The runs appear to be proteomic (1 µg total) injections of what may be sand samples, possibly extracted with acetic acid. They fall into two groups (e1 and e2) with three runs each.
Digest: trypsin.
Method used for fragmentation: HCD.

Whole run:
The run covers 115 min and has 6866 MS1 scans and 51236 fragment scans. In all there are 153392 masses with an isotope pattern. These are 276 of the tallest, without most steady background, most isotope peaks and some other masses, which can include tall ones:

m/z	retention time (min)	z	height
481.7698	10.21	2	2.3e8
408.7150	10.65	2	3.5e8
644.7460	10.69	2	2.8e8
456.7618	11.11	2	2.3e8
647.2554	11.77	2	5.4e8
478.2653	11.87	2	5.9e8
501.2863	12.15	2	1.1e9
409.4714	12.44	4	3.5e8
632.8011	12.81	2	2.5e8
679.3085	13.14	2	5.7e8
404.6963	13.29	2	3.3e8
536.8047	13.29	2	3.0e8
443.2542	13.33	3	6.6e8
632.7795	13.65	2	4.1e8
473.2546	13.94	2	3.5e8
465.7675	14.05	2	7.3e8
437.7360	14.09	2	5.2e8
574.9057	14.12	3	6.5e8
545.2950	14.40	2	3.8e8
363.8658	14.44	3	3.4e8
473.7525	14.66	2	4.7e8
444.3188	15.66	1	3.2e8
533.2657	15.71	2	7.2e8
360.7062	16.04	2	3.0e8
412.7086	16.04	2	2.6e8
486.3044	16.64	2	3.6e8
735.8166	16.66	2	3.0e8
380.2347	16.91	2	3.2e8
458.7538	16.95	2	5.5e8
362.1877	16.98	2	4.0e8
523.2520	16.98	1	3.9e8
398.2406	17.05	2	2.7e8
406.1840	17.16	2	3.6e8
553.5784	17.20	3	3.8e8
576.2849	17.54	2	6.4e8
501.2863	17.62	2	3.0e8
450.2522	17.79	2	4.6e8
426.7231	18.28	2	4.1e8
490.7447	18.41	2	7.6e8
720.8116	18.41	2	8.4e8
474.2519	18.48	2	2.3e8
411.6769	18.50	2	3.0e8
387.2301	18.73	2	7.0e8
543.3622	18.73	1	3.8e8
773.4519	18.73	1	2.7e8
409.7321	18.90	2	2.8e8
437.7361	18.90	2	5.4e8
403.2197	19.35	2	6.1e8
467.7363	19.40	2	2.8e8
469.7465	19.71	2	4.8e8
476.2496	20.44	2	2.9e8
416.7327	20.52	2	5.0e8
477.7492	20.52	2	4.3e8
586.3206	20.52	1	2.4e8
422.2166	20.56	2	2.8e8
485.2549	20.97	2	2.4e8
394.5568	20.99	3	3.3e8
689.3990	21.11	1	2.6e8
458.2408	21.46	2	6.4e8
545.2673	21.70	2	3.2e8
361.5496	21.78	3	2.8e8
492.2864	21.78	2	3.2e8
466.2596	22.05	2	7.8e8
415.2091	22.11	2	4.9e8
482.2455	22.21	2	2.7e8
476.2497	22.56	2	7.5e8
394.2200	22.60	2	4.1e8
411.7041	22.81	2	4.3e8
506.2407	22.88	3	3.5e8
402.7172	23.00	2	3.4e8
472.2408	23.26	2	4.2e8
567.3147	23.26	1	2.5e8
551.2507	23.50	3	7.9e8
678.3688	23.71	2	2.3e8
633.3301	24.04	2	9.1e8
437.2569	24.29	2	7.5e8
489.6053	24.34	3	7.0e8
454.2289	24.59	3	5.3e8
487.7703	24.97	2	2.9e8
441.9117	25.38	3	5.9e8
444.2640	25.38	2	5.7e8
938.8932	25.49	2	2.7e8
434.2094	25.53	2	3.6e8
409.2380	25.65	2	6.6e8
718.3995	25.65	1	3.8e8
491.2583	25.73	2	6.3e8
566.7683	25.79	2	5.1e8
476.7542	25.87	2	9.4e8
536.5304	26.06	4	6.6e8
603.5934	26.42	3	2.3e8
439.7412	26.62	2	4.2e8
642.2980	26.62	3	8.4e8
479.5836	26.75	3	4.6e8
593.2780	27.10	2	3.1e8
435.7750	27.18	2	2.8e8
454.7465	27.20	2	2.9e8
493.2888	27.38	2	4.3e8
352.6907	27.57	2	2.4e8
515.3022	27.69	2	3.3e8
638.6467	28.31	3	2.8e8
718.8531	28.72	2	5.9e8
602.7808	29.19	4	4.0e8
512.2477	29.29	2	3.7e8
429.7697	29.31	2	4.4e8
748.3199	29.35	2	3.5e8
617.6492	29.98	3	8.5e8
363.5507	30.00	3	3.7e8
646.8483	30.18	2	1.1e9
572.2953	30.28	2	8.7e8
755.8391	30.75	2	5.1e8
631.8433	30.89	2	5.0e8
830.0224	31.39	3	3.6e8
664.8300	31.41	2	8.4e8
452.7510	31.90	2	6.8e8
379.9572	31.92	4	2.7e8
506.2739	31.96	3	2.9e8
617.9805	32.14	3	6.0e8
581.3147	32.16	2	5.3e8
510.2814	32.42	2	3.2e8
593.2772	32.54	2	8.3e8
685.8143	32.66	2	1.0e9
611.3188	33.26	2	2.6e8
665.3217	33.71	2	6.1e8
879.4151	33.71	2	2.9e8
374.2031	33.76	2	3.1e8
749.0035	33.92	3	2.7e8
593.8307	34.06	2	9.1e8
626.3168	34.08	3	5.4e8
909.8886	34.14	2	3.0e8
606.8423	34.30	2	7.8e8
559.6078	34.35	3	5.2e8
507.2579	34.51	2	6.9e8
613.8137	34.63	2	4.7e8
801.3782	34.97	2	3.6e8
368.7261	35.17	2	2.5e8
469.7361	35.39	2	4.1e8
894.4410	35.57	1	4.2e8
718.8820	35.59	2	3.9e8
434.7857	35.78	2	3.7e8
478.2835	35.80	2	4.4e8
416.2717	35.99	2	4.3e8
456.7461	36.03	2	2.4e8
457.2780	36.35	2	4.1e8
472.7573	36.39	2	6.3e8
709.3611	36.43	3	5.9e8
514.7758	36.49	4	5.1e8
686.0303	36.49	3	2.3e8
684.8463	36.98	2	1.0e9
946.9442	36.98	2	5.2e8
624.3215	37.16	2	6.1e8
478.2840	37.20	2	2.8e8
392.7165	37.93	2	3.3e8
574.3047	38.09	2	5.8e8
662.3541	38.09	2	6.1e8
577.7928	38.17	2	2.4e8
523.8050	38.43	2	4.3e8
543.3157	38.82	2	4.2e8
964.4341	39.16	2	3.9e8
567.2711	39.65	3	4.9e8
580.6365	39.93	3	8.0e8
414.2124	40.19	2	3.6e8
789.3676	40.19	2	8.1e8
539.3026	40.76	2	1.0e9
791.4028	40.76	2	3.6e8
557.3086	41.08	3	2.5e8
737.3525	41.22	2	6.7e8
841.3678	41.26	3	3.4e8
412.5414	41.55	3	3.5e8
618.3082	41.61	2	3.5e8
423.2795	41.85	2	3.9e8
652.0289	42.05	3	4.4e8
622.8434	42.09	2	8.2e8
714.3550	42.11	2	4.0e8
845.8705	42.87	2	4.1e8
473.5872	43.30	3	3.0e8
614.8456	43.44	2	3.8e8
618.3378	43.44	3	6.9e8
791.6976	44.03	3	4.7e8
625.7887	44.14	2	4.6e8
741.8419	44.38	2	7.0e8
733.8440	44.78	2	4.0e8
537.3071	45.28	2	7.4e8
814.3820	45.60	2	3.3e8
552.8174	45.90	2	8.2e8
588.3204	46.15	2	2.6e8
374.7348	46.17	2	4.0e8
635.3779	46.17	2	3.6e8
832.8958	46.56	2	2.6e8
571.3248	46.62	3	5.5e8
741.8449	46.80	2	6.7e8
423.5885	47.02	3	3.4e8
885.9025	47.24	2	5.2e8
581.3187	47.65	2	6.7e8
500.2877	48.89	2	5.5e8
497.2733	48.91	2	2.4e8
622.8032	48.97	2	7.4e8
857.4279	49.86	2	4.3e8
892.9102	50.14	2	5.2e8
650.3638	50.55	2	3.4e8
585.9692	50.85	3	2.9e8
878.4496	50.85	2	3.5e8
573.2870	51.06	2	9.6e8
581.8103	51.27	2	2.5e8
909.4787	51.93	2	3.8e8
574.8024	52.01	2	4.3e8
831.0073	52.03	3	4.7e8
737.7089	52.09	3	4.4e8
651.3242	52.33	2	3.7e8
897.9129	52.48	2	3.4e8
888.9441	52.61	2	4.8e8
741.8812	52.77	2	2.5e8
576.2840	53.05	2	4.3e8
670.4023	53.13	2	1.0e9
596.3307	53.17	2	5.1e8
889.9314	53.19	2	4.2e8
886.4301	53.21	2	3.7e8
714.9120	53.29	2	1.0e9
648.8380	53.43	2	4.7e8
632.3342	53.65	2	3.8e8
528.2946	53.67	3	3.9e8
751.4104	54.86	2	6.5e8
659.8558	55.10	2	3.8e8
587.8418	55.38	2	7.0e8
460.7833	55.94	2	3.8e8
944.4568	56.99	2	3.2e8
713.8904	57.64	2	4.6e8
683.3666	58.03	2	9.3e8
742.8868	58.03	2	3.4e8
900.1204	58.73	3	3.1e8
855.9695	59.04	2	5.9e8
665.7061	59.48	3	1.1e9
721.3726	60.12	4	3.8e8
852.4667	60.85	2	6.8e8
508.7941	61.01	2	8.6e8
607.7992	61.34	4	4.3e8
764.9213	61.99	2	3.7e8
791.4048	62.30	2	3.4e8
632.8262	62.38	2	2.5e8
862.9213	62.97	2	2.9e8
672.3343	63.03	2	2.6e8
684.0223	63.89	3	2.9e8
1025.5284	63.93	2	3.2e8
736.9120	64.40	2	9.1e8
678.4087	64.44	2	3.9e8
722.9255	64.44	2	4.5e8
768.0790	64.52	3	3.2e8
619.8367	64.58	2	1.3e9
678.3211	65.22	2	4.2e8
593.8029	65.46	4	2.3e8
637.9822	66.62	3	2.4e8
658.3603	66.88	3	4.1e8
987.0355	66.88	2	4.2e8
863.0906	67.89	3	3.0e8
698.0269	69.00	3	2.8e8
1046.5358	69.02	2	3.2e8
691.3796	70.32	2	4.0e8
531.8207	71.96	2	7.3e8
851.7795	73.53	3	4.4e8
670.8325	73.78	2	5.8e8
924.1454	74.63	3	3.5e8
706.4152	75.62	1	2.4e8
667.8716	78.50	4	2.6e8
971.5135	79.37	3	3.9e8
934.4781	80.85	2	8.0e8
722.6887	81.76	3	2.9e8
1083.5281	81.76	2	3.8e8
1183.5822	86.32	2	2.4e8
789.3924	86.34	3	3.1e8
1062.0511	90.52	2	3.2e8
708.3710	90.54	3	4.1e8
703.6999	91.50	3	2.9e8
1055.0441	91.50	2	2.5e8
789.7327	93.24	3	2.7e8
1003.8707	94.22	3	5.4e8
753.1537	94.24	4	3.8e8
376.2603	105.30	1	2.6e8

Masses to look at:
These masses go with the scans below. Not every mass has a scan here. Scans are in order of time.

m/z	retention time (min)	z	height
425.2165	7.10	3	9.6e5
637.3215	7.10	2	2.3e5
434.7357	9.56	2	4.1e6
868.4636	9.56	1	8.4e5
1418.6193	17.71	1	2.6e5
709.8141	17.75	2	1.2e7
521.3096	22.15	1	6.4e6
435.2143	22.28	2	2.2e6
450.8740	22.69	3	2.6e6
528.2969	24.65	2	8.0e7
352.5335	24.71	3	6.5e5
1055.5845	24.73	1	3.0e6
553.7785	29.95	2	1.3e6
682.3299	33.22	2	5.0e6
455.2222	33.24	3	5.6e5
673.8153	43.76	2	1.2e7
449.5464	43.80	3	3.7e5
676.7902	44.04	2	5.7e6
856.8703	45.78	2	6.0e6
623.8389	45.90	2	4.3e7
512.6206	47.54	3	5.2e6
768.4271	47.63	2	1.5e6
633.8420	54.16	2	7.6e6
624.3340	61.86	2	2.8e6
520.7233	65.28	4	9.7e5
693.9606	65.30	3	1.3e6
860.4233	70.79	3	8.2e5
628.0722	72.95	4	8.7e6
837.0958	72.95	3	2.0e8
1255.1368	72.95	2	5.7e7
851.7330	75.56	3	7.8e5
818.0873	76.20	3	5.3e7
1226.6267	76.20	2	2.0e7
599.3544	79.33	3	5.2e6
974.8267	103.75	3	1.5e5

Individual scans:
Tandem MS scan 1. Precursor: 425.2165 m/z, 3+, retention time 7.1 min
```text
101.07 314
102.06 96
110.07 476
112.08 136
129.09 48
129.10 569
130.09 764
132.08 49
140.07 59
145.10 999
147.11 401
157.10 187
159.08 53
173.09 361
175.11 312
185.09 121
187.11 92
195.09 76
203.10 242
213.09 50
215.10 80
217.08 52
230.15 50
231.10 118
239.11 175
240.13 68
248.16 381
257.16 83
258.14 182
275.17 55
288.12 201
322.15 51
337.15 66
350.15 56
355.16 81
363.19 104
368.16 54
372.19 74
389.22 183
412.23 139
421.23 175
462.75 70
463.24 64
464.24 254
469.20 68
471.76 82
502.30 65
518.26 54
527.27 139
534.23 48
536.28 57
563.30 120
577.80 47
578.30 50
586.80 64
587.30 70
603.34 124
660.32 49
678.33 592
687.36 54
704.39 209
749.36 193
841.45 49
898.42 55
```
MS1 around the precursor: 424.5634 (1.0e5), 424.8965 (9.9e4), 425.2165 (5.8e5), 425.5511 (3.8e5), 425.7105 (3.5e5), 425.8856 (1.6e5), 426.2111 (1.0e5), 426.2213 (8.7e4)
Annotated peaks:
147.11,y1
275.17,y2
389.22,y3
502.30,y4
603.34,y5
704.39,y6
841.45,y7
421.23,y7 2+
471.76,y8 2+
536.28,y9 2+
586.80,y10 2+
203.10,b2
129.10,y1-H2O
130.09,y1-NH3
257.16,y2-H2O
258.14,y2-NH3
372.19,y3-NH3
687.36,y6-NH3
412.23,y7-H2O 2+
462.75,y8-H2O 2+
463.24,y8-NH3 2+
527.27,y9-H2O 2+
577.80,y10-H2O 2+
185.09,b2-H2O
175.11,a2
213.09,internal-TE-H2O
231.10,internal-TE
239.11,internal-TH
350.15,internal-ETH-H2O
368.16,internal-ETH
469.20,internal-TETH
101.07,Imm-Q
102.06,Imm-E
110.07,Imm-H
578.30,y10-H2O 2+ M+1
587.30,y10 2+ M+1
Rank 1: TTETHTTINQK
Match confidence: high, 90%

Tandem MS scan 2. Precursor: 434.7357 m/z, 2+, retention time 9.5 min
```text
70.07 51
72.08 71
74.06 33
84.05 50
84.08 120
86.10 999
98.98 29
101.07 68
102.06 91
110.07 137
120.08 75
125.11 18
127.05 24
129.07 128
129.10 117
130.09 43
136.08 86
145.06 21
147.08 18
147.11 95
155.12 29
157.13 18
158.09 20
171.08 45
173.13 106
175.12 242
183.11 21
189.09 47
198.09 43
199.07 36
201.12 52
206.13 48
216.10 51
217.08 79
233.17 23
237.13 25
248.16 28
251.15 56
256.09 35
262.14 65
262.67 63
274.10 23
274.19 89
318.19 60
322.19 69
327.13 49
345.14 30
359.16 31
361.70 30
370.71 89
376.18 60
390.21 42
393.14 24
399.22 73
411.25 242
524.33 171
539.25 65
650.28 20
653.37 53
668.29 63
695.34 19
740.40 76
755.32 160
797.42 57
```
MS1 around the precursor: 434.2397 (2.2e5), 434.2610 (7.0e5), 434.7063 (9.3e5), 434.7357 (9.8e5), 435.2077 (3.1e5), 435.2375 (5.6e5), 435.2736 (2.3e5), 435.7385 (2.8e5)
Annotated peaks:
175.12,y1
274.19,y2
411.25,y3
524.33,y4
262.67,y4 2+
653.37,y5
740.40,y6
370.71,y6 2+
797.42,y7
399.22,y7 2+
129.07,b2
216.10,b3
345.14,b4
158.09,y1-NH3
318.19,y5-H2O 2+
361.70,y6-H2O 2+
390.21,y7-H2O 2+
198.09,b3-H2O
327.13,b4-H2O
101.07,a2
127.05,internal-GS-H2O
145.06,internal-GS
189.09,internal-SE-CO
199.07,internal-SE-H2O
217.08,internal-SE
237.13,internal-HV
251.15,internal-IH
256.09,internal-GSE-H2O
274.10,internal-GSE
72.08,Imm-V
84.05,Imm-E-H2O
86.10,Imm-L/I
102.06,Imm-E
110.07,Imm-H
Rank 1: AGSEIHVR
Match confidence: very high, 99%

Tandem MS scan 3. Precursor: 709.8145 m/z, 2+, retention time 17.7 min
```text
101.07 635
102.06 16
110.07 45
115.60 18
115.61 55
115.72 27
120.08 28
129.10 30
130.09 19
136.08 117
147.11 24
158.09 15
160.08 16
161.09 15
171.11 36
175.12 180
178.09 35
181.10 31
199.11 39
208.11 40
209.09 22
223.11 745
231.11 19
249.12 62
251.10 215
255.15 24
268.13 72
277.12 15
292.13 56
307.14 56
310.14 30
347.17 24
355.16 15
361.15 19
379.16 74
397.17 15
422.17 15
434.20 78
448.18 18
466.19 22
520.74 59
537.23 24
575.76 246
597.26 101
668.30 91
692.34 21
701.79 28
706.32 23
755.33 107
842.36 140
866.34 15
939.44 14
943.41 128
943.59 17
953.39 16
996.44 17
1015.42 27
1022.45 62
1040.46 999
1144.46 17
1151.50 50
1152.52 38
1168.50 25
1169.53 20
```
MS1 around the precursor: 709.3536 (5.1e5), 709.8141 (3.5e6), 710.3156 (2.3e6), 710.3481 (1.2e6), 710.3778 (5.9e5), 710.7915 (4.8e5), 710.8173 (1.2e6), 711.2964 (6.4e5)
Annotated peaks:
175.12,y1
347.17,y3
434.20,y4
597.26,y5
668.30,y6
755.33,y7
842.36,y8
943.41,y9
1040.46,y10
520.74,y10 2+
251.10,b2
379.16,b3
158.09,y1-NH3
1022.45,y10-H2O
1151.50,y11-NH3
575.76,y11-H2O 2+
361.15,b3-H2O
223.11,a2
171.11,internal-PT-CO
181.10,internal-PT-H2O
199.11,internal-PT
292.13,internal-YQ
101.07,Imm-Q
136.08,Imm-Y
Rank 1: SYQPTSSAYSGDR
Match confidence: very high, 99%

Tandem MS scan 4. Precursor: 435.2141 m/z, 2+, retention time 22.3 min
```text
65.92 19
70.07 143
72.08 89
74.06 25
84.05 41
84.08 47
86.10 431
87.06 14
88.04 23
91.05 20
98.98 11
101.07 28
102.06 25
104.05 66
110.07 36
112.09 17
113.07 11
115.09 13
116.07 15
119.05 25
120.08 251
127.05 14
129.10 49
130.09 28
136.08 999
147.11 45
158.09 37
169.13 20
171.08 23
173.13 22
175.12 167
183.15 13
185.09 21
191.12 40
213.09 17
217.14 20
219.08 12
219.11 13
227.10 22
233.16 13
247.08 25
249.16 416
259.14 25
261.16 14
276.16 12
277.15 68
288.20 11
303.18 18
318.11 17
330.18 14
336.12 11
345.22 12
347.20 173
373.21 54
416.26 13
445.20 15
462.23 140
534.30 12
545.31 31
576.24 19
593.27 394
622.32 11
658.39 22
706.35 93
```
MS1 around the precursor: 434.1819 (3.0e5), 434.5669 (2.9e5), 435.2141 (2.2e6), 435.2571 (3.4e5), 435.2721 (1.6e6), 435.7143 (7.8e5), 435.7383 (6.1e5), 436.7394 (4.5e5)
Annotated peaks:
175.12,y1
276.16,y2
347.20,y3
462.23,y4
593.27,y5
706.35,y6
277.15,b2
158.09,y1-NH3
330.18,y3-NH3
445.20,y4-NH3
249.16,a2
219.08,internal-MD-CO
247.08,internal-MD
318.11,internal-MDA
74.06,Imm-T
86.10,Imm-L/I
88.04,Imm-D
104.05,Imm-M
112.09,Imm-R-NH3
136.08,Imm-Y
Rank 1: YLMDATR
Match confidence: very high, 99%

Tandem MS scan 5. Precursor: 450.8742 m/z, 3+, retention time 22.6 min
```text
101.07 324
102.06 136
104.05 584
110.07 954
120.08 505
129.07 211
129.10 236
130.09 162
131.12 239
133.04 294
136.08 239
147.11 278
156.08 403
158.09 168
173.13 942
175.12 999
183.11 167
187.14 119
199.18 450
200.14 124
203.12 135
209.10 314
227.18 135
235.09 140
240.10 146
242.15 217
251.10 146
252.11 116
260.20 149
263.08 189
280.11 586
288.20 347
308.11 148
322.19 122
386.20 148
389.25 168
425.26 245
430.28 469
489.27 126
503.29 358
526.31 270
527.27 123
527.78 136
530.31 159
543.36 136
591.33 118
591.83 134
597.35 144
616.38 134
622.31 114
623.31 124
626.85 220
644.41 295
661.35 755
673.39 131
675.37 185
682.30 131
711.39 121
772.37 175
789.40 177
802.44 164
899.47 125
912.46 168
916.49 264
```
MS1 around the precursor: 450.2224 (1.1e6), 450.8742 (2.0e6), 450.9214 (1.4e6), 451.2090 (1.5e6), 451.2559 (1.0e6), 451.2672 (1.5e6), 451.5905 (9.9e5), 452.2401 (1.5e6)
Annotated peaks:
175.12,y1
288.20,y2
425.26,y3
526.31,y4
597.35,y5
711.39,y6
912.46,y8
308.11,b2
158.09,y1-NH3
133.04,a1
280.11,a2
104.05,Imm-M
110.07,Imm-H
120.08,Imm-F
Rank 1: C(+57.02)FMSNNATHLR
Match confidence: very high, 99%
Looks chimeric with: ILAHNGEINTLR [z=3] - b2 227.18, y3 389.25, y4 503.29, y5 616.38, y7 802.44, y8 916.49

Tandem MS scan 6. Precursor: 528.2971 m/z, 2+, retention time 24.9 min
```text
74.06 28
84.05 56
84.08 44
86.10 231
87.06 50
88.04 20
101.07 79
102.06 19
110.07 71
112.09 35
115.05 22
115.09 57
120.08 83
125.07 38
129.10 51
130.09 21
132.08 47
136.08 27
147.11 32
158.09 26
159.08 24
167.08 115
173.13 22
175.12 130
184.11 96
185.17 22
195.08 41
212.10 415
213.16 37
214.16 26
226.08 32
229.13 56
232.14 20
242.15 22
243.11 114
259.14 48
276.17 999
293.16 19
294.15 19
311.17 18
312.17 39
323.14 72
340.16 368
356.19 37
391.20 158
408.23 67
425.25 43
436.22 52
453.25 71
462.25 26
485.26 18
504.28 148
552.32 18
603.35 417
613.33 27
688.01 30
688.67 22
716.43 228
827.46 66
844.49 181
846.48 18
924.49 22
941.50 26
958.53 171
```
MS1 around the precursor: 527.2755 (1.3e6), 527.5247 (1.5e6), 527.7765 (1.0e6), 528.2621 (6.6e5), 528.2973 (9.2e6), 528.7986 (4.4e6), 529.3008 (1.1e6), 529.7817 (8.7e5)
Annotated peaks:
175.12,y1
276.17,y2
391.20,y3
504.28,y4
603.35,y5
716.43,y6
844.49,y7
958.53,y8
212.10,b2
340.16,b3
453.25,b4
552.32,b5
158.09,y1-NH3
259.14,y2-NH3
827.46,y7-NH3
941.50,y8-NH3
195.08,b2-NH3
323.14,b3-NH3
436.22,b4-NH3
184.11,a2
312.17,a3
425.25,a4
185.17,internal-IV-CO
213.16,internal-IV
214.16,internal-QI-CO
242.15,internal-QI
243.11,internal-NQ
356.19,internal-NQI
74.06,Imm-T
84.05,Imm-Q-NH3
86.10,Imm-L/I
87.06,Imm-N
88.04,Imm-D
101.07,Imm-Q
112.09,Imm-R-NH3
Rank 1: PNQIVLDTR
Match confidence: very high, 99%

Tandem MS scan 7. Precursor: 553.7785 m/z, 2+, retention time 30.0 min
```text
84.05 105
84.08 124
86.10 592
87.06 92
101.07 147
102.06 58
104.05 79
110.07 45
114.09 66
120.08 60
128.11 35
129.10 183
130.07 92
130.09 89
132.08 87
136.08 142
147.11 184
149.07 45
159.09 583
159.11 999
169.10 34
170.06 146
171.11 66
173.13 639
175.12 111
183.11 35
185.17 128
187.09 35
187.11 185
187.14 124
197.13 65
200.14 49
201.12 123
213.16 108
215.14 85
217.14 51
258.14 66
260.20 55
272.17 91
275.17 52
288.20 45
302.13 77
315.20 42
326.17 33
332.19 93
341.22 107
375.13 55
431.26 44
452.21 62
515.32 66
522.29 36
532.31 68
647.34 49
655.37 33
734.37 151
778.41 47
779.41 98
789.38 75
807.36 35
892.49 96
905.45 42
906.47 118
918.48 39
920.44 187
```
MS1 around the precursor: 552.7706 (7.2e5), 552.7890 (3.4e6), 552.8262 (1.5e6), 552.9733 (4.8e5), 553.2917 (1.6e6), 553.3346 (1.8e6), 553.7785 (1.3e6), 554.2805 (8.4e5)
Annotated peaks:
147.11,y1
275.17,y2
532.31,y5
647.34,y6
734.37,y7
920.44,y8
187.11,b2
129.10,y1-H2O
130.09,y1-NH3
258.14,y2-NH3
452.21,y8-NH3 2+
169.10,b2-H2O
159.11,a2
171.11,internal-GI
84.05,Imm-Q-NH3
84.08,Imm-K-NH3
86.10,Imm-L/I
101.07,Imm-Q
159.09,Imm-W
Rank 1: SVWSDSGIQK
Match confidence: very high, 99%

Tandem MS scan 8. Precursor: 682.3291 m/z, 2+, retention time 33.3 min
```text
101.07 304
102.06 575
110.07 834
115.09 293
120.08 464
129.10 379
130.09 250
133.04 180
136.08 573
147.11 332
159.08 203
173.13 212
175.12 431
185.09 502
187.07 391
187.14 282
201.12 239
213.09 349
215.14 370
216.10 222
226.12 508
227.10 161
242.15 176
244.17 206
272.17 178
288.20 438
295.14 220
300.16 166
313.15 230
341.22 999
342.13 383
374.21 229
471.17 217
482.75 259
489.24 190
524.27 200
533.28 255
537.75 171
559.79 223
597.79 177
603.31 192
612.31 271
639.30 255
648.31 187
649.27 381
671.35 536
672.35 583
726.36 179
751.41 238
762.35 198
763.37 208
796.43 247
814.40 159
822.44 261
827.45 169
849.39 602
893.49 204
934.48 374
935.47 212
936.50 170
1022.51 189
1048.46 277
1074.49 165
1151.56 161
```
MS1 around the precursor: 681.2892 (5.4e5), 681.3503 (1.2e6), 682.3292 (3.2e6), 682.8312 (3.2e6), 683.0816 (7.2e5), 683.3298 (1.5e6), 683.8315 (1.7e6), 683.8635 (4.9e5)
Annotated peaks:
147.11,y1
244.17,y2
341.22,y3
751.41,y7
822.44,y8
893.49,y9
1151.56,y11
213.09,b2
342.13,b3
471.17,b4
129.10,y1-H2O
130.09,y1-NH3
185.09,a2
102.06,Imm-E
110.07,Imm-H
Rank 1: DPEEAASSVHPPK
Match confidence: very high, 99%

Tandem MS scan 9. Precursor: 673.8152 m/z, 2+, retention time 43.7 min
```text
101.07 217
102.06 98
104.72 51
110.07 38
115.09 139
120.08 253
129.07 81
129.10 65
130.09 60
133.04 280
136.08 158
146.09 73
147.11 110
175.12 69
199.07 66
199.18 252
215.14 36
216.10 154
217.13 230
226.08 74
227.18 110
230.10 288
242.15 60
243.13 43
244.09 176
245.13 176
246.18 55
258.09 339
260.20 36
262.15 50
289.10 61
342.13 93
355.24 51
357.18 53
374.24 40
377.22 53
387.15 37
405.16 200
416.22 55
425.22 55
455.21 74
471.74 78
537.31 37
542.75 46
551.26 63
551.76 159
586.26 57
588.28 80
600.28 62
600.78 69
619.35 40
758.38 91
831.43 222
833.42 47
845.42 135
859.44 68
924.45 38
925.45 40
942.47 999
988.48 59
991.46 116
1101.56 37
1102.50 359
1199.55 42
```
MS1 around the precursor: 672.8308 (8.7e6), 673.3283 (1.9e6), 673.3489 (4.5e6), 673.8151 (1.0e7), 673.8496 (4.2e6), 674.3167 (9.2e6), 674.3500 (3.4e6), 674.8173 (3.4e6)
Annotated peaks:
175.12,y1
262.15,y2
425.22,y3
588.28,y4
758.38,y6
845.42,y7
942.47,y8
471.74,y8 2+
1102.50,y9
551.76,y9 2+
1199.55,y10
600.28,y10 2+
245.13,b2
405.16,b3
924.45,y8-H2O
925.45,y8-NH3
542.75,y9-H2O 2+
387.15,b3-H2O
217.13,a2
230.10,internal-PC(+57.02)-CO
258.09,internal-PC(+57.02)
120.08,Imm-F
133.04,Imm-C(cam)
136.08,Imm-Y
600.78,y10 2+ M+1
Rank 1: FPC(+57.02)PSGLYYSR
Match confidence: very high, 99%

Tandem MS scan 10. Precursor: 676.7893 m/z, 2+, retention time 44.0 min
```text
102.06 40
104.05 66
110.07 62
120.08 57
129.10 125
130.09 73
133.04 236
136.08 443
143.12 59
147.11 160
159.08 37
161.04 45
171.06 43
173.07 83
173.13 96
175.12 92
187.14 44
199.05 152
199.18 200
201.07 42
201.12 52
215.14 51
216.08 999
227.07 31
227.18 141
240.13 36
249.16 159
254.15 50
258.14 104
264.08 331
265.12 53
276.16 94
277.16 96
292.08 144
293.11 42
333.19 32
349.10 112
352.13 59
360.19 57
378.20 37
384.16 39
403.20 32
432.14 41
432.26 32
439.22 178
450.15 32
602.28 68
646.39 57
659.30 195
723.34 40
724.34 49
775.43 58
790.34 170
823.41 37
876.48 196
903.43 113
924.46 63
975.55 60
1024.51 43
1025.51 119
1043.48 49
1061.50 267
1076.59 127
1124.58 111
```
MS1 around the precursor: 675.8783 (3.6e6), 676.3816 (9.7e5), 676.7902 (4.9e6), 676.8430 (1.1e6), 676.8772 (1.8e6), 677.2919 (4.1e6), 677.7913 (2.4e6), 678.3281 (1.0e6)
Annotated peaks:
147.11,y1
276.16,y2
439.22,y3
602.28,y4
659.30,y5
790.34,y6
903.43,y7
1061.50,y9
292.08,b2
349.10,b3
450.15,b4
129.10,y1-H2O
130.09,y1-NH3
258.14,y2-H2O
1043.48,y9-H2O
432.14,b4-H2O
133.04,a1
264.08,a2
159.08,internal-GT
187.14,internal-TL-CO
215.14,internal-TL
265.12,internal-YE-CO
293.11,internal-YE
352.13,internal-MGY
384.16,internal-GYY
403.20,internal-MGTL
102.06,Imm-E
104.05,Imm-M
136.08,Imm-Y
Rank 1: C(+57.02)MGTLMGYYEK
Match confidence: very high, 99%

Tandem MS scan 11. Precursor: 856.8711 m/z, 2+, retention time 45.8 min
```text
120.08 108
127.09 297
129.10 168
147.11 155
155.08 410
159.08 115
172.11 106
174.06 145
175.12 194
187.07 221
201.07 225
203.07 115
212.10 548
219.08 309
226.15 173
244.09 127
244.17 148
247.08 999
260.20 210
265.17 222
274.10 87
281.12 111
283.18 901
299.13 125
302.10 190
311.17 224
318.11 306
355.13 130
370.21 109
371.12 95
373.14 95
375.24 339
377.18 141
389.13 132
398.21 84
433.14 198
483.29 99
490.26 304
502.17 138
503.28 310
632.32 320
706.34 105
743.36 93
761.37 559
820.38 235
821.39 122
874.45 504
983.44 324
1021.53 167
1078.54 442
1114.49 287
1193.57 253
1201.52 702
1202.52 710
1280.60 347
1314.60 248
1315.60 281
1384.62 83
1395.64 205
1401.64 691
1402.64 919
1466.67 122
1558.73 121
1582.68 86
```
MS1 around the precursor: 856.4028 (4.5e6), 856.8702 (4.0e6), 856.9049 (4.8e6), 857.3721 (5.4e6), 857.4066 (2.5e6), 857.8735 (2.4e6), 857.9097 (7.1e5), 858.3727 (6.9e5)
Annotated peaks:
147.11,y1
260.20,y2
503.28,y4
632.32,y5
761.37,y6
874.45,y7
1021.53,y8
1078.54,y9
1193.57,y10
1280.60,y11
1395.64,y12
1466.67,y13
247.08,b2
318.11,b3
433.14,b4
129.10,y1-H2O
743.36,y6-H2O
219.08,a2
274.10,internal-ADS
302.10,internal-DAD
355.13,internal-EEN-H2O
373.14,internal-EEN
389.13,internal-DADS
120.08,Imm-F
Rank 1: MDADSDGFIEENELK
Match confidence: very high, 99%
Looks chimeric with: GPGVSLSMYNTDDSIR [z=2] - b2 155.08, y1 175.12, b3 212.10, b4 311.17, y3 375.24, b5 398.21, y4 490.26, y6 706.34, y7 820.38, y8 983.44, y9 1114.49, y10 1201.52, y11 1314.60, y12 1401.64

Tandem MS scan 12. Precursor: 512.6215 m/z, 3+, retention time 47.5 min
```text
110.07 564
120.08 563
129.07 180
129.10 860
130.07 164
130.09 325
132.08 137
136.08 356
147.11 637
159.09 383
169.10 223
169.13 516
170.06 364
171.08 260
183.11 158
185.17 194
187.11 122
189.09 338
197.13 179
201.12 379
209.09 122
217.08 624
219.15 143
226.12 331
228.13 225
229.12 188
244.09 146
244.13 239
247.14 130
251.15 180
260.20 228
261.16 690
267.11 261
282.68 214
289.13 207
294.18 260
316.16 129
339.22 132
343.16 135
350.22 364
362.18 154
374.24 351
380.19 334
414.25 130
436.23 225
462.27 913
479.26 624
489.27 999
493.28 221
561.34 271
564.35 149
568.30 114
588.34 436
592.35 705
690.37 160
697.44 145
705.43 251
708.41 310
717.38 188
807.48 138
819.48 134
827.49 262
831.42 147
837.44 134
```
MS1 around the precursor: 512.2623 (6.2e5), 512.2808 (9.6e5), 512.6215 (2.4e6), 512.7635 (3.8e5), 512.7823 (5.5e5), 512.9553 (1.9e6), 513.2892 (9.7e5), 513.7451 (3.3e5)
Annotated peaks:
147.11,y1
261.16,y2
374.24,y3
489.27,y4
588.34,y5
717.38,y6
831.42,y7
350.22,b3
479.26,b4
592.35,b5
705.43,b6
819.48,b7
129.10,y1-H2O
130.09,y1-NH3
244.13,y2-NH3
185.17,a2
564.35,a5
343.16,internal-NEV
362.18,internal-LHE-H2O
380.19,internal-LHE
493.28,internal-LHEL
110.07,Imm-H
Rank 1: VLHELLNEVDLNK
Match confidence: very high, 99%

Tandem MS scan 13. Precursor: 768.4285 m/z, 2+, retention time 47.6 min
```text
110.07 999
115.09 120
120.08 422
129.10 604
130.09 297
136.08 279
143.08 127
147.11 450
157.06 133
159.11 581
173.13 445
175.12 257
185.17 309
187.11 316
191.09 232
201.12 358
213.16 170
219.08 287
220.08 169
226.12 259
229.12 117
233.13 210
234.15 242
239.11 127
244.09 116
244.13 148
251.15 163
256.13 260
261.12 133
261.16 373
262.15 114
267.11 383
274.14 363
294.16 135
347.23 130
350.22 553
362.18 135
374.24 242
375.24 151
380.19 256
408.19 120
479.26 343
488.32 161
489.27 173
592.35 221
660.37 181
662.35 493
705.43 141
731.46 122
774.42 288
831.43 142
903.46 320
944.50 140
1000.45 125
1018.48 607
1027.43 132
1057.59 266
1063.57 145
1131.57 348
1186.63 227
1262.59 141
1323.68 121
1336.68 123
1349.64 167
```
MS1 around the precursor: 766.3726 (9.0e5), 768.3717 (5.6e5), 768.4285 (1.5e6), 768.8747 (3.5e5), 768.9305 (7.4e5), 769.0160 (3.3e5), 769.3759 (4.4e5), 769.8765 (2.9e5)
Same neutral mass as scan 12, at another charge and at about the same time. The peaks in common include scan 12's b4, b5, b6, y1, y2, y3, y4 and y7.
Annotated peaks:
147.11,y1
261.16,y2
374.24,y3
489.27,y4
831.43,y7
944.50,y8
1057.59,y9
1186.63,y10
1323.68,y11
662.35,y11 2+
213.16,b2
350.22,b3
479.26,b4
592.35,b5
705.43,b6
129.10,y1-H2O
130.09,y1-NH3
244.13,y2-NH3
185.17,a2
362.18,internal-LHE-H2O
380.19,internal-LHE
110.07,Imm-H
Rank 1: VLHELLNEVDLNK
Match confidence: very high, 99%
Looks chimeric with: SVSMLDENGDILSR [z=2] - y1 175.12, b2 187.11, y2 262.15, b3 274.14, y3 375.24, y4 488.32, y6 660.37, y8 903.46, y9 1018.48, y10 1131.57, y12 1349.64

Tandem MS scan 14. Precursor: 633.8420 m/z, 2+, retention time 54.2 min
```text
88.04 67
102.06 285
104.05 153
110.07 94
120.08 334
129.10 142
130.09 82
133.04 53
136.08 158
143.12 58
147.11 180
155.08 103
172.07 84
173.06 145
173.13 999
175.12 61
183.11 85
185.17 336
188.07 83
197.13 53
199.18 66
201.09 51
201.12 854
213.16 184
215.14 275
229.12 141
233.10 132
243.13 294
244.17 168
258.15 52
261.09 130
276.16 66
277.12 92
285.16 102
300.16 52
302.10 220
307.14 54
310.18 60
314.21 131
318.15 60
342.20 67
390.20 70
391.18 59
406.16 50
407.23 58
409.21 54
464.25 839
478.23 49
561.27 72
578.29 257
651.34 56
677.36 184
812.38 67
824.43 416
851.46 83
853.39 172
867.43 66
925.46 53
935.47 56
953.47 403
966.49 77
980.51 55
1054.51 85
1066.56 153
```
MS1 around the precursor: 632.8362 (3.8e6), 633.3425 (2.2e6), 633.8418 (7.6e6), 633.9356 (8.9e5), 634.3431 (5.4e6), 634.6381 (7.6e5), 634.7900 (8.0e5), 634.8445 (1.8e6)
Annotated peaks:
147.11,y1
310.18,y2
464.25,y4
578.29,y5
677.36,y6
824.43,y7
953.47,y8
1066.56,y9
201.12,b2
314.21,b3
129.10,y1-H2O
130.09,y1-NH3
561.27,y5-NH3
935.47,y8-H2O
183.11,b2-H2O
173.13,a2
155.08,internal-PG
215.14,internal-IE-CO
243.13,internal-IE
277.12,internal-EF
318.15,internal-PGY
390.20,internal-IEF
102.06,Imm-E
120.08,Imm-F
136.08,Imm-Y
Rank 1: SLIEFVNPGYK
Match confidence: very high, 99%

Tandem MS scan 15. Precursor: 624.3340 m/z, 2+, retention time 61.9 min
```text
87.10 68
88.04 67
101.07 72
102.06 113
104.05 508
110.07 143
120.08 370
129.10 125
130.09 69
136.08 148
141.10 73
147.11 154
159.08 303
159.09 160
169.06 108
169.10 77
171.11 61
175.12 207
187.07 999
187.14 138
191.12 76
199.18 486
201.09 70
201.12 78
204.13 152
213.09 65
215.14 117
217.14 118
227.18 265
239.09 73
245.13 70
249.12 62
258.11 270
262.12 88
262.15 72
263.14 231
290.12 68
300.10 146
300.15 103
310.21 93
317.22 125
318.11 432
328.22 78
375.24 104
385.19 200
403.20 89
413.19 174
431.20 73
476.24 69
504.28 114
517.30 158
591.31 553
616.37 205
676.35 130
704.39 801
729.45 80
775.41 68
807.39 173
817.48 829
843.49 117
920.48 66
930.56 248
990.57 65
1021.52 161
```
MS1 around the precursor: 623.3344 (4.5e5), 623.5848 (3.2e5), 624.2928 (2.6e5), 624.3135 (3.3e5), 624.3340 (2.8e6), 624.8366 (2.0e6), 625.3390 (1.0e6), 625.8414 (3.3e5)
Annotated peaks:
175.12,y1
262.15,y2
375.24,y3
504.28,y4
591.31,y5
704.39,y6
817.48,y7
930.56,y8
187.07,b2
318.11,b3
431.20,b4
245.13,y2-NH3
169.06,b2-H2O
300.10,b3-H2O
413.19,b4-H2O
102.06,a1
159.08,a2
290.12,a3
403.20,a4
201.12,internal-LS
104.05,Imm-M
Rank 1: EGMILLSELSR
Match confidence: high, 90%
Looks chimeric with: LLTLMSLAEEK [z=2] - y1 147.11, b2 227.18, b3 328.22, y4 476.24, y6 676.35, y7 807.39, y8 920.48, y9 1021.52

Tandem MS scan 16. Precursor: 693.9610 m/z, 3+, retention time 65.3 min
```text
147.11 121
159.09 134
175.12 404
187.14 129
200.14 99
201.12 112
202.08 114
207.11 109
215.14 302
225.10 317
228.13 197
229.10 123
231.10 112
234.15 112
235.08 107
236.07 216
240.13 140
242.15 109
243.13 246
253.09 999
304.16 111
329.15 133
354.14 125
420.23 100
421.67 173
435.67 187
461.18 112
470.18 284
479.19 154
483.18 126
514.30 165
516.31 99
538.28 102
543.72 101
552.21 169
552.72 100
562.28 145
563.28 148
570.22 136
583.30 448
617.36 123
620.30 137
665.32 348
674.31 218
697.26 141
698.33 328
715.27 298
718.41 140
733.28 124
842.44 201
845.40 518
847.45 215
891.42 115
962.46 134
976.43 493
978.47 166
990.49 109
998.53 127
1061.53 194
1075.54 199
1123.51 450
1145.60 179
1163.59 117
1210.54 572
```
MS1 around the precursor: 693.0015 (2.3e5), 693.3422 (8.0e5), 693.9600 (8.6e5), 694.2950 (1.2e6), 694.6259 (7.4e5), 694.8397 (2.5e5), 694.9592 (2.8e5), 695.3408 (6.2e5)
Annotated peaks:
175.12,y1
583.30,y4
698.33,y5
845.40,y6
976.43,y7
1123.51,y8
1210.54,y9
674.31,y10 2+
253.09,b2
354.14,b3
483.18,b4
570.22,b5
733.28,b6
435.67,b7 2+
479.19,b8 2+
552.72,b9 2+
235.08,b2-H2O
552.21,b5-H2O
715.27,b6-H2O
470.18,b8-H2O 2+
543.72,b9-H2O 2+
225.10,a2
231.10,internal-TE
Rank 1: DHTESYHSFMFDNFFR
Match confidence: very high, 99%

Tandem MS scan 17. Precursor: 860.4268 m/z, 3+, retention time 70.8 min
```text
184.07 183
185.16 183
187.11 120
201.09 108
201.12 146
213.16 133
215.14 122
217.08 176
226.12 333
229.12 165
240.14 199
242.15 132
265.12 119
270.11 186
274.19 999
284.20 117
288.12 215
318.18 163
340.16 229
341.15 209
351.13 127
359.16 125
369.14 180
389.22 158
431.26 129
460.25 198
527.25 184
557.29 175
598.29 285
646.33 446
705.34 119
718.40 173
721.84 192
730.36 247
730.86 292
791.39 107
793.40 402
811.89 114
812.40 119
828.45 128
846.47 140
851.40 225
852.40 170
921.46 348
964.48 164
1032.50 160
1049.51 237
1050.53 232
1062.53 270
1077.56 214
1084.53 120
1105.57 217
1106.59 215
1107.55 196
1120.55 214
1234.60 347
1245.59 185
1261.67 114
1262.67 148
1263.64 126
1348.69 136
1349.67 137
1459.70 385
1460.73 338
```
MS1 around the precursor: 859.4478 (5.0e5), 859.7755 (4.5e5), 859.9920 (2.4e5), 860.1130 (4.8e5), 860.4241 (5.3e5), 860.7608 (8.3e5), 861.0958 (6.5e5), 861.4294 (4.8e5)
Annotated peaks:
274.19,y2
389.22,y3
460.25,y4
646.33,y5
793.40,y6
921.46,y7
1049.51,y8
1234.60,y10
730.36,y12 2+
811.89,y13 2+
359.16,b4
828.45,b9
1120.55,b11
1459.70,b14
1032.50,y8-NH3
721.84,y12-NH3 2+
1245.59,y22-H2O 2+
341.15,b4-H2O
598.29,b7-H2O
185.16,internal-VI-CO
187.11,internal-SV
201.09,internal-EA
201.12,internal-VE-CO
213.16,internal-VI
217.08,internal-SE
226.12,internal-PQ
229.12,internal-VE
270.11,internal-ASE-H2O
288.12,internal-ASE
340.16,internal-PQN
730.86,y12 2+ M+1
Rank 1: AASEASVIVEYPQNAQQFWADVR
Match confidence: very high, 99%

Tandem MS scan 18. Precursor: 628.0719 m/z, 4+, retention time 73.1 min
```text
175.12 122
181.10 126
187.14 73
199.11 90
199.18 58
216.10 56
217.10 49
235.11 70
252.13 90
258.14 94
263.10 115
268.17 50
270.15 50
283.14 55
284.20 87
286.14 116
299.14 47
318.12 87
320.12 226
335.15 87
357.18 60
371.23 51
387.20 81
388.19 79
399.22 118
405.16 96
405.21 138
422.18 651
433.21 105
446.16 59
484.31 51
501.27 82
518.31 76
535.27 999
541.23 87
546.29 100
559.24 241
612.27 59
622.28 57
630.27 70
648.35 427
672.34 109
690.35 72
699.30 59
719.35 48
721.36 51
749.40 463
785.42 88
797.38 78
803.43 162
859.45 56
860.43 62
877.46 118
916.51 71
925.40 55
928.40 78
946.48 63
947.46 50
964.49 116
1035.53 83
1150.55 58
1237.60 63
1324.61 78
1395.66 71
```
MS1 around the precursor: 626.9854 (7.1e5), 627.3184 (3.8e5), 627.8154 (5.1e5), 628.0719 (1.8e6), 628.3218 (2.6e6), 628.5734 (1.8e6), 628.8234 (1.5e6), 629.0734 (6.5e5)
Annotated peaks:
175.12,y1
335.15,y2
422.18,y3
535.27,y4
648.35,y5
749.40,y6
877.46,y7
964.49,y8
1035.53,y9
1150.55,y10
1324.61,y12
1395.66,y13
797.38,y15 2+
263.10,b2
320.12,b3
433.21,b4
546.29,b5
803.43,b8
916.51,b9
318.12,y2-NH3
405.16,y3-NH3
859.45,y7-H2O
860.43,y7-NH3
946.48,y8-H2O
947.46,y8-NH3
785.42,b8-H2O
235.11,a2
405.21,a4
181.10,internal-PT-H2O
199.11,internal-PT
216.10,internal-SQ
252.13,internal-PTA-H2O
258.14,internal-LSG
268.17,internal-GLP
270.15,internal-PTA
284.20,internal-GLL
286.14,internal-DGL
357.18,internal-PTAS
371.23,internal-LLSG
388.19,internal-ASQT
399.22,internal-DGLL
Rank 1: FDGLLLSGLPTASSDASQTLISC(+57.02)R
Match confidence: very high, 99%

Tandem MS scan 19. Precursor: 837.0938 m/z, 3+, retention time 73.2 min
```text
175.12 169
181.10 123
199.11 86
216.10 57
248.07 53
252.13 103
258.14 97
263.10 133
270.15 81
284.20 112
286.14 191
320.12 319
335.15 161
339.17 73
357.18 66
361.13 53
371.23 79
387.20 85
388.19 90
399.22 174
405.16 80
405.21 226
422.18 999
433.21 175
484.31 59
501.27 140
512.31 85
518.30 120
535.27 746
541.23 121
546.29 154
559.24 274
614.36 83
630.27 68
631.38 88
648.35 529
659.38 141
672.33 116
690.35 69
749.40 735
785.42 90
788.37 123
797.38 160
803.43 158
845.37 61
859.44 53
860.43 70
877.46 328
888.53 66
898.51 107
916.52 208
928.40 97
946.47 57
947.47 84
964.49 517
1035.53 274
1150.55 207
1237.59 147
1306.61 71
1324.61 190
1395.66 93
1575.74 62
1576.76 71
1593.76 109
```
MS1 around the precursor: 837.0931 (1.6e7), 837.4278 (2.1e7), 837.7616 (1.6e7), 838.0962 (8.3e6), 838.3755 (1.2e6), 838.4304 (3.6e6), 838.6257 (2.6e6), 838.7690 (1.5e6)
The same neutral mass as scan 18, in a different charge state and at about the same time. The peaks in common include scan 18's y6, y7, y8, y9, y10, y12, y13 and y15 2+.
Annotated peaks:
175.12,y1
335.15,y2
422.18,y3
535.27,y4
648.35,y5
749.40,y6
877.46,y7
964.49,y8
1035.53,y9
1150.55,y10
1237.59,y11
1324.61,y12
1395.66,y13
1593.76,y15
797.38,y15 2+
263.10,b2
320.12,b3
433.21,b4
546.29,b5
659.38,b6
803.43,b8
916.52,b9
405.16,y3-NH3
859.44,y7-H2O
860.43,y7-NH3
947.47,y8-NH3
1306.61,y12-H2O
1575.74,y15-H2O
788.37,y15-H2O 2+
785.42,b8-H2O
898.51,b9-H2O
405.21,a4
518.30,a5
631.38,a6
181.10,internal-PT-H2O
199.11,internal-PT
216.10,internal-SQ
248.07,internal-SC(+57.02)
252.13,internal-PTA-H2O
258.14,internal-LSG
270.15,internal-PTA
284.20,internal-GLL
286.14,internal-DGL
357.18,internal-PTAS
361.13,internal-ASSD
371.23,internal-LLSG
388.19,internal-ASQT
399.22,internal-DGLL
559.24,internal-PTASSD
1576.76,y15-H2O M+1
Rank 1: FDGLLLSGLPTASSDASQTLISC(+57.02)R
Match confidence: very high, 99%

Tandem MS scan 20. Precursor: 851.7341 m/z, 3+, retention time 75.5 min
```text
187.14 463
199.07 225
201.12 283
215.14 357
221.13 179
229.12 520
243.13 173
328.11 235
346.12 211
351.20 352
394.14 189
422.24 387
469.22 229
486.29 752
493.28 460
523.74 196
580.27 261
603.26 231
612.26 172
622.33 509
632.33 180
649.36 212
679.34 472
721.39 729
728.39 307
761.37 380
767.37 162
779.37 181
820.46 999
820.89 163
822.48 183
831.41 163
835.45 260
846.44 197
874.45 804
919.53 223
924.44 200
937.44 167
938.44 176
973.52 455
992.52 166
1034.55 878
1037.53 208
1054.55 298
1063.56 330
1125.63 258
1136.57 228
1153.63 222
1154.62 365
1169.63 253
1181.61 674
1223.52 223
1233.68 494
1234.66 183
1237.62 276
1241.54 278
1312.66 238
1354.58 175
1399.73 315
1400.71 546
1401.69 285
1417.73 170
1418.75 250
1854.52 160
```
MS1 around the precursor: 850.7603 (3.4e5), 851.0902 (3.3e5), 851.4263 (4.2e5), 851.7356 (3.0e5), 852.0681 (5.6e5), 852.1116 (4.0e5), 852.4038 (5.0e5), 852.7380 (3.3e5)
Annotated peaks:
351.20,y3
422.24,y4
493.28,y5
622.33,y6
721.39,y7
820.46,y8
919.53,y9
1034.55,y10
1181.61,y11
1312.66,y12
229.12,b2
580.27,b5
679.34,b6
937.44,b9
469.22,b9 2+
1241.54,b12
1223.52,b12-H2O
612.26,b12-H2O 2+
1354.58,b13-H2O
201.12,a2
394.14,internal-MFD
Rank 1: VEVHDVSNGC(+57.02)GSMFDVVVEAAGFK
Match confidence: very high, 99%
Looks chimeric with: DTELIRPQTVYTYVLENEELK [z=3] - b3 346.12, y5 632.33, b6 728.39, y6 761.37, y7 874.45, y8 973.52, b9 1054.55, b10 1153.63, b12 1417.73

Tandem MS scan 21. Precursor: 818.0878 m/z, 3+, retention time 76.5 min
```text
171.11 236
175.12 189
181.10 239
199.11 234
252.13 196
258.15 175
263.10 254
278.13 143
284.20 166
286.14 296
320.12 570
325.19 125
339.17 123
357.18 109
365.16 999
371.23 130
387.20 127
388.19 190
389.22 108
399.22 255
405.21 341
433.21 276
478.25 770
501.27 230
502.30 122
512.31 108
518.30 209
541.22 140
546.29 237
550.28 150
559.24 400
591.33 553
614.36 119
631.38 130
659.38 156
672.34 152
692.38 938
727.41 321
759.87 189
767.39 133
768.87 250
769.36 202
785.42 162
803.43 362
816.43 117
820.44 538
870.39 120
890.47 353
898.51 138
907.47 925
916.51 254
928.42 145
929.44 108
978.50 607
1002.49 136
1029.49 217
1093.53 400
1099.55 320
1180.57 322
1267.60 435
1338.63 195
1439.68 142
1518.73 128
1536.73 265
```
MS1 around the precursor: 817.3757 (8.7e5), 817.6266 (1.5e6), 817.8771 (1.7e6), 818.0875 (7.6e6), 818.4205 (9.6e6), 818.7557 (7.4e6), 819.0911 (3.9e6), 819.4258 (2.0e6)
Compared with scan 18, this peptide measures about 57.02 Da lighter. Recurring here: that scan's b2, b3, b4, b5, b8, b9 and y1. Shifted by that mass: that scan's y2 to 278.13, y3 to 365.16, y4 to 478.25, y5 to 591.33, y6 to 692.38.
Annotated peaks:
175.12,y1
278.13,y2
365.16,y3
478.25,y4
591.33,y5
692.38,y6
820.44,y7
907.47,y8
978.50,y9
1093.53,y10
1180.57,y11
1267.60,y12
1338.63,y13
1439.68,y14
1536.73,y15
768.87,y15 2+
263.10,b2
320.12,b3
433.21,b4
546.29,b5
659.38,b6
803.43,b8
916.51,b9
1518.73,y15-H2O
759.87,y15-H2O 2+
785.42,b8-H2O
898.51,b9-H2O
405.21,a4
518.30,a5
631.38,a6
171.11,internal-GL
181.10,internal-PT-H2O
199.11,internal-PT
258.15,internal-LSG
284.20,internal-GLL
286.14,internal-DGL
357.18,internal-PTAS
371.23,internal-LLSG
388.19,internal-ASQT
399.22,internal-DGLL
559.24,internal-PTASSD
Rank 1: FDGLLLSGLPTASSDASQTLISCR
Match confidence: very high, 99%

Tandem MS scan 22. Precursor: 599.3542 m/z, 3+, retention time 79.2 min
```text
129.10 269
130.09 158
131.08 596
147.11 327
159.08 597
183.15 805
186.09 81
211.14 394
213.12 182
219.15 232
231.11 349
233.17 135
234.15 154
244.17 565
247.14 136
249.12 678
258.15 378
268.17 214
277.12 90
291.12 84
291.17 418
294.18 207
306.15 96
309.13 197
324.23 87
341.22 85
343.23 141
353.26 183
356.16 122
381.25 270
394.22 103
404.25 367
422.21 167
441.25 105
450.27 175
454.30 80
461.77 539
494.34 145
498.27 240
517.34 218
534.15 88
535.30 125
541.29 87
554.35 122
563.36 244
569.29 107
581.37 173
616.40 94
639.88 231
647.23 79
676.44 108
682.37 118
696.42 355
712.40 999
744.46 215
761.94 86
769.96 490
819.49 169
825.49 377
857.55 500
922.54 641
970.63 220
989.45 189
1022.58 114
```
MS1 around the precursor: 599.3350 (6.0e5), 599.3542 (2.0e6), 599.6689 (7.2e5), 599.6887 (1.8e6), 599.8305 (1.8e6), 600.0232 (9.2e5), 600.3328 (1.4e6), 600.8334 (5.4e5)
Annotated peaks:
147.11,y1
234.15,y2
291.17,y3
404.25,y4
517.34,y5
616.40,y6
744.46,y7
857.55,y8
970.63,y9
554.35,y10 2+
639.88,y12 2+
696.42,y13 2+
769.96,y14 2+
819.49,y15 2+
159.08,b2
258.15,b3
129.10,y1-H2O
130.09,y1-NH3
131.08,a2
309.13,internal-GNH
341.22,internal-IQV
422.21,internal-LGNH
454.30,internal-IIQV
Rank 1: SAVFLGNHIIQVLLGSK
Match confidence: very high, 99%
Looks chimeric with: EFPILTGFFK [z=2] - b2 277.12, y2 294.18, y3 441.25, y4 498.27, y6 712.40, y7 825.49, y8 922.54

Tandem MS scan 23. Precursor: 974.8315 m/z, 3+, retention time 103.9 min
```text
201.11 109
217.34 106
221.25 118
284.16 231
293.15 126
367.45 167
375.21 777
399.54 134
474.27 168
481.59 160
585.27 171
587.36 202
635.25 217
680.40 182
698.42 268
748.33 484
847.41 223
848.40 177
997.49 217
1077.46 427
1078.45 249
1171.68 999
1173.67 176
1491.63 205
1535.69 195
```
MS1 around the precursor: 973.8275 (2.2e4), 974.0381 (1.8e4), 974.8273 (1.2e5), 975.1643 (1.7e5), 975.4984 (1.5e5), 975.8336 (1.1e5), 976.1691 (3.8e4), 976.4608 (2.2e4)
Annotated peaks:
375.21,y3
474.27,y4
587.36,y5
1171.68,y11
635.25,b5
748.33,b6
1077.46,b9
1491.63,b13
284.16,internal-PSV
585.27,internal-PNEMI
Rank 1: YPNEMIVDDIDDAFLPSVTSLLVPMK
Match confidence: high, 90%

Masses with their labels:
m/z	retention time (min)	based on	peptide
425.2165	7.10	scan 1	TTETHTTINQK
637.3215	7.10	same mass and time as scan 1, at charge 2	TTETHTTINQK
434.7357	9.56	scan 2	AGSEIHVR
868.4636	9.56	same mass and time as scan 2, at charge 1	AGSEIHVR
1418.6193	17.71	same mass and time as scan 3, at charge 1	SYQPTSSAYSGDR
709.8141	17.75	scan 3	SYQPTSSAYSGDR
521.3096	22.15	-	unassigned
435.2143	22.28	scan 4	YLMDATR
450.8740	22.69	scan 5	C(+57.02)FMSNNATHLR
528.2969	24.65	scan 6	PNQIVLDTR
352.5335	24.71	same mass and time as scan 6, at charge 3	PNQIVLDTR
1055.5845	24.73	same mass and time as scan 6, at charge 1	PNQIVLDTR
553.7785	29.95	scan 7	SVWSDSGIQK
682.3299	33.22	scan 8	DPEEAASSVHPPK
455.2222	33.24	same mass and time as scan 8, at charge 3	DPEEAASSVHPPK
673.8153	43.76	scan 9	FPC(+57.02)PSGLYYSR
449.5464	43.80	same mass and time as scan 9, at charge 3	FPC(+57.02)PSGLYYSR
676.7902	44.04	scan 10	C(+57.02)MGTLMGYYEK
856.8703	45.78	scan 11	MDADSDGFIEENELK
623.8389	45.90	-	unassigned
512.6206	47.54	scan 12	VLHELLNEVDLNK
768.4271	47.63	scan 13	VLHELLNEVDLNK
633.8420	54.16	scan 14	SLIEFVNPGYK
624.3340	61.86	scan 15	EGMILLSELSR
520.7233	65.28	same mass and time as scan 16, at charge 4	DHTESYHSFMFDNFFR
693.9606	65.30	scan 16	DHTESYHSFMFDNFFR
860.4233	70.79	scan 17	AASEASVIVEYPQNAQQFWADVR
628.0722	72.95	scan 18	FDGLLLSGLPTASSDASQTLISC(+57.02)R
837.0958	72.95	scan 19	FDGLLLSGLPTASSDASQTLISC(+57.02)R
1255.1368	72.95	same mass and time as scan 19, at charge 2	FDGLLLSGLPTASSDASQTLISC(+57.02)R
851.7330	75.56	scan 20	VEVHDVSNGC(+57.02)GSMFDVVVEAAGFK
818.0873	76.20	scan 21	FDGLLLSGLPTASSDASQTLISCR
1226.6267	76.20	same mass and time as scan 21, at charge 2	FDGLLLSGLPTASSDASQTLISCR
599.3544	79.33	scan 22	SAVFLGNHIIQVLLGSK
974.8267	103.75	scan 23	YPNEMIVDDIDDAFLPSVTSLLVPMK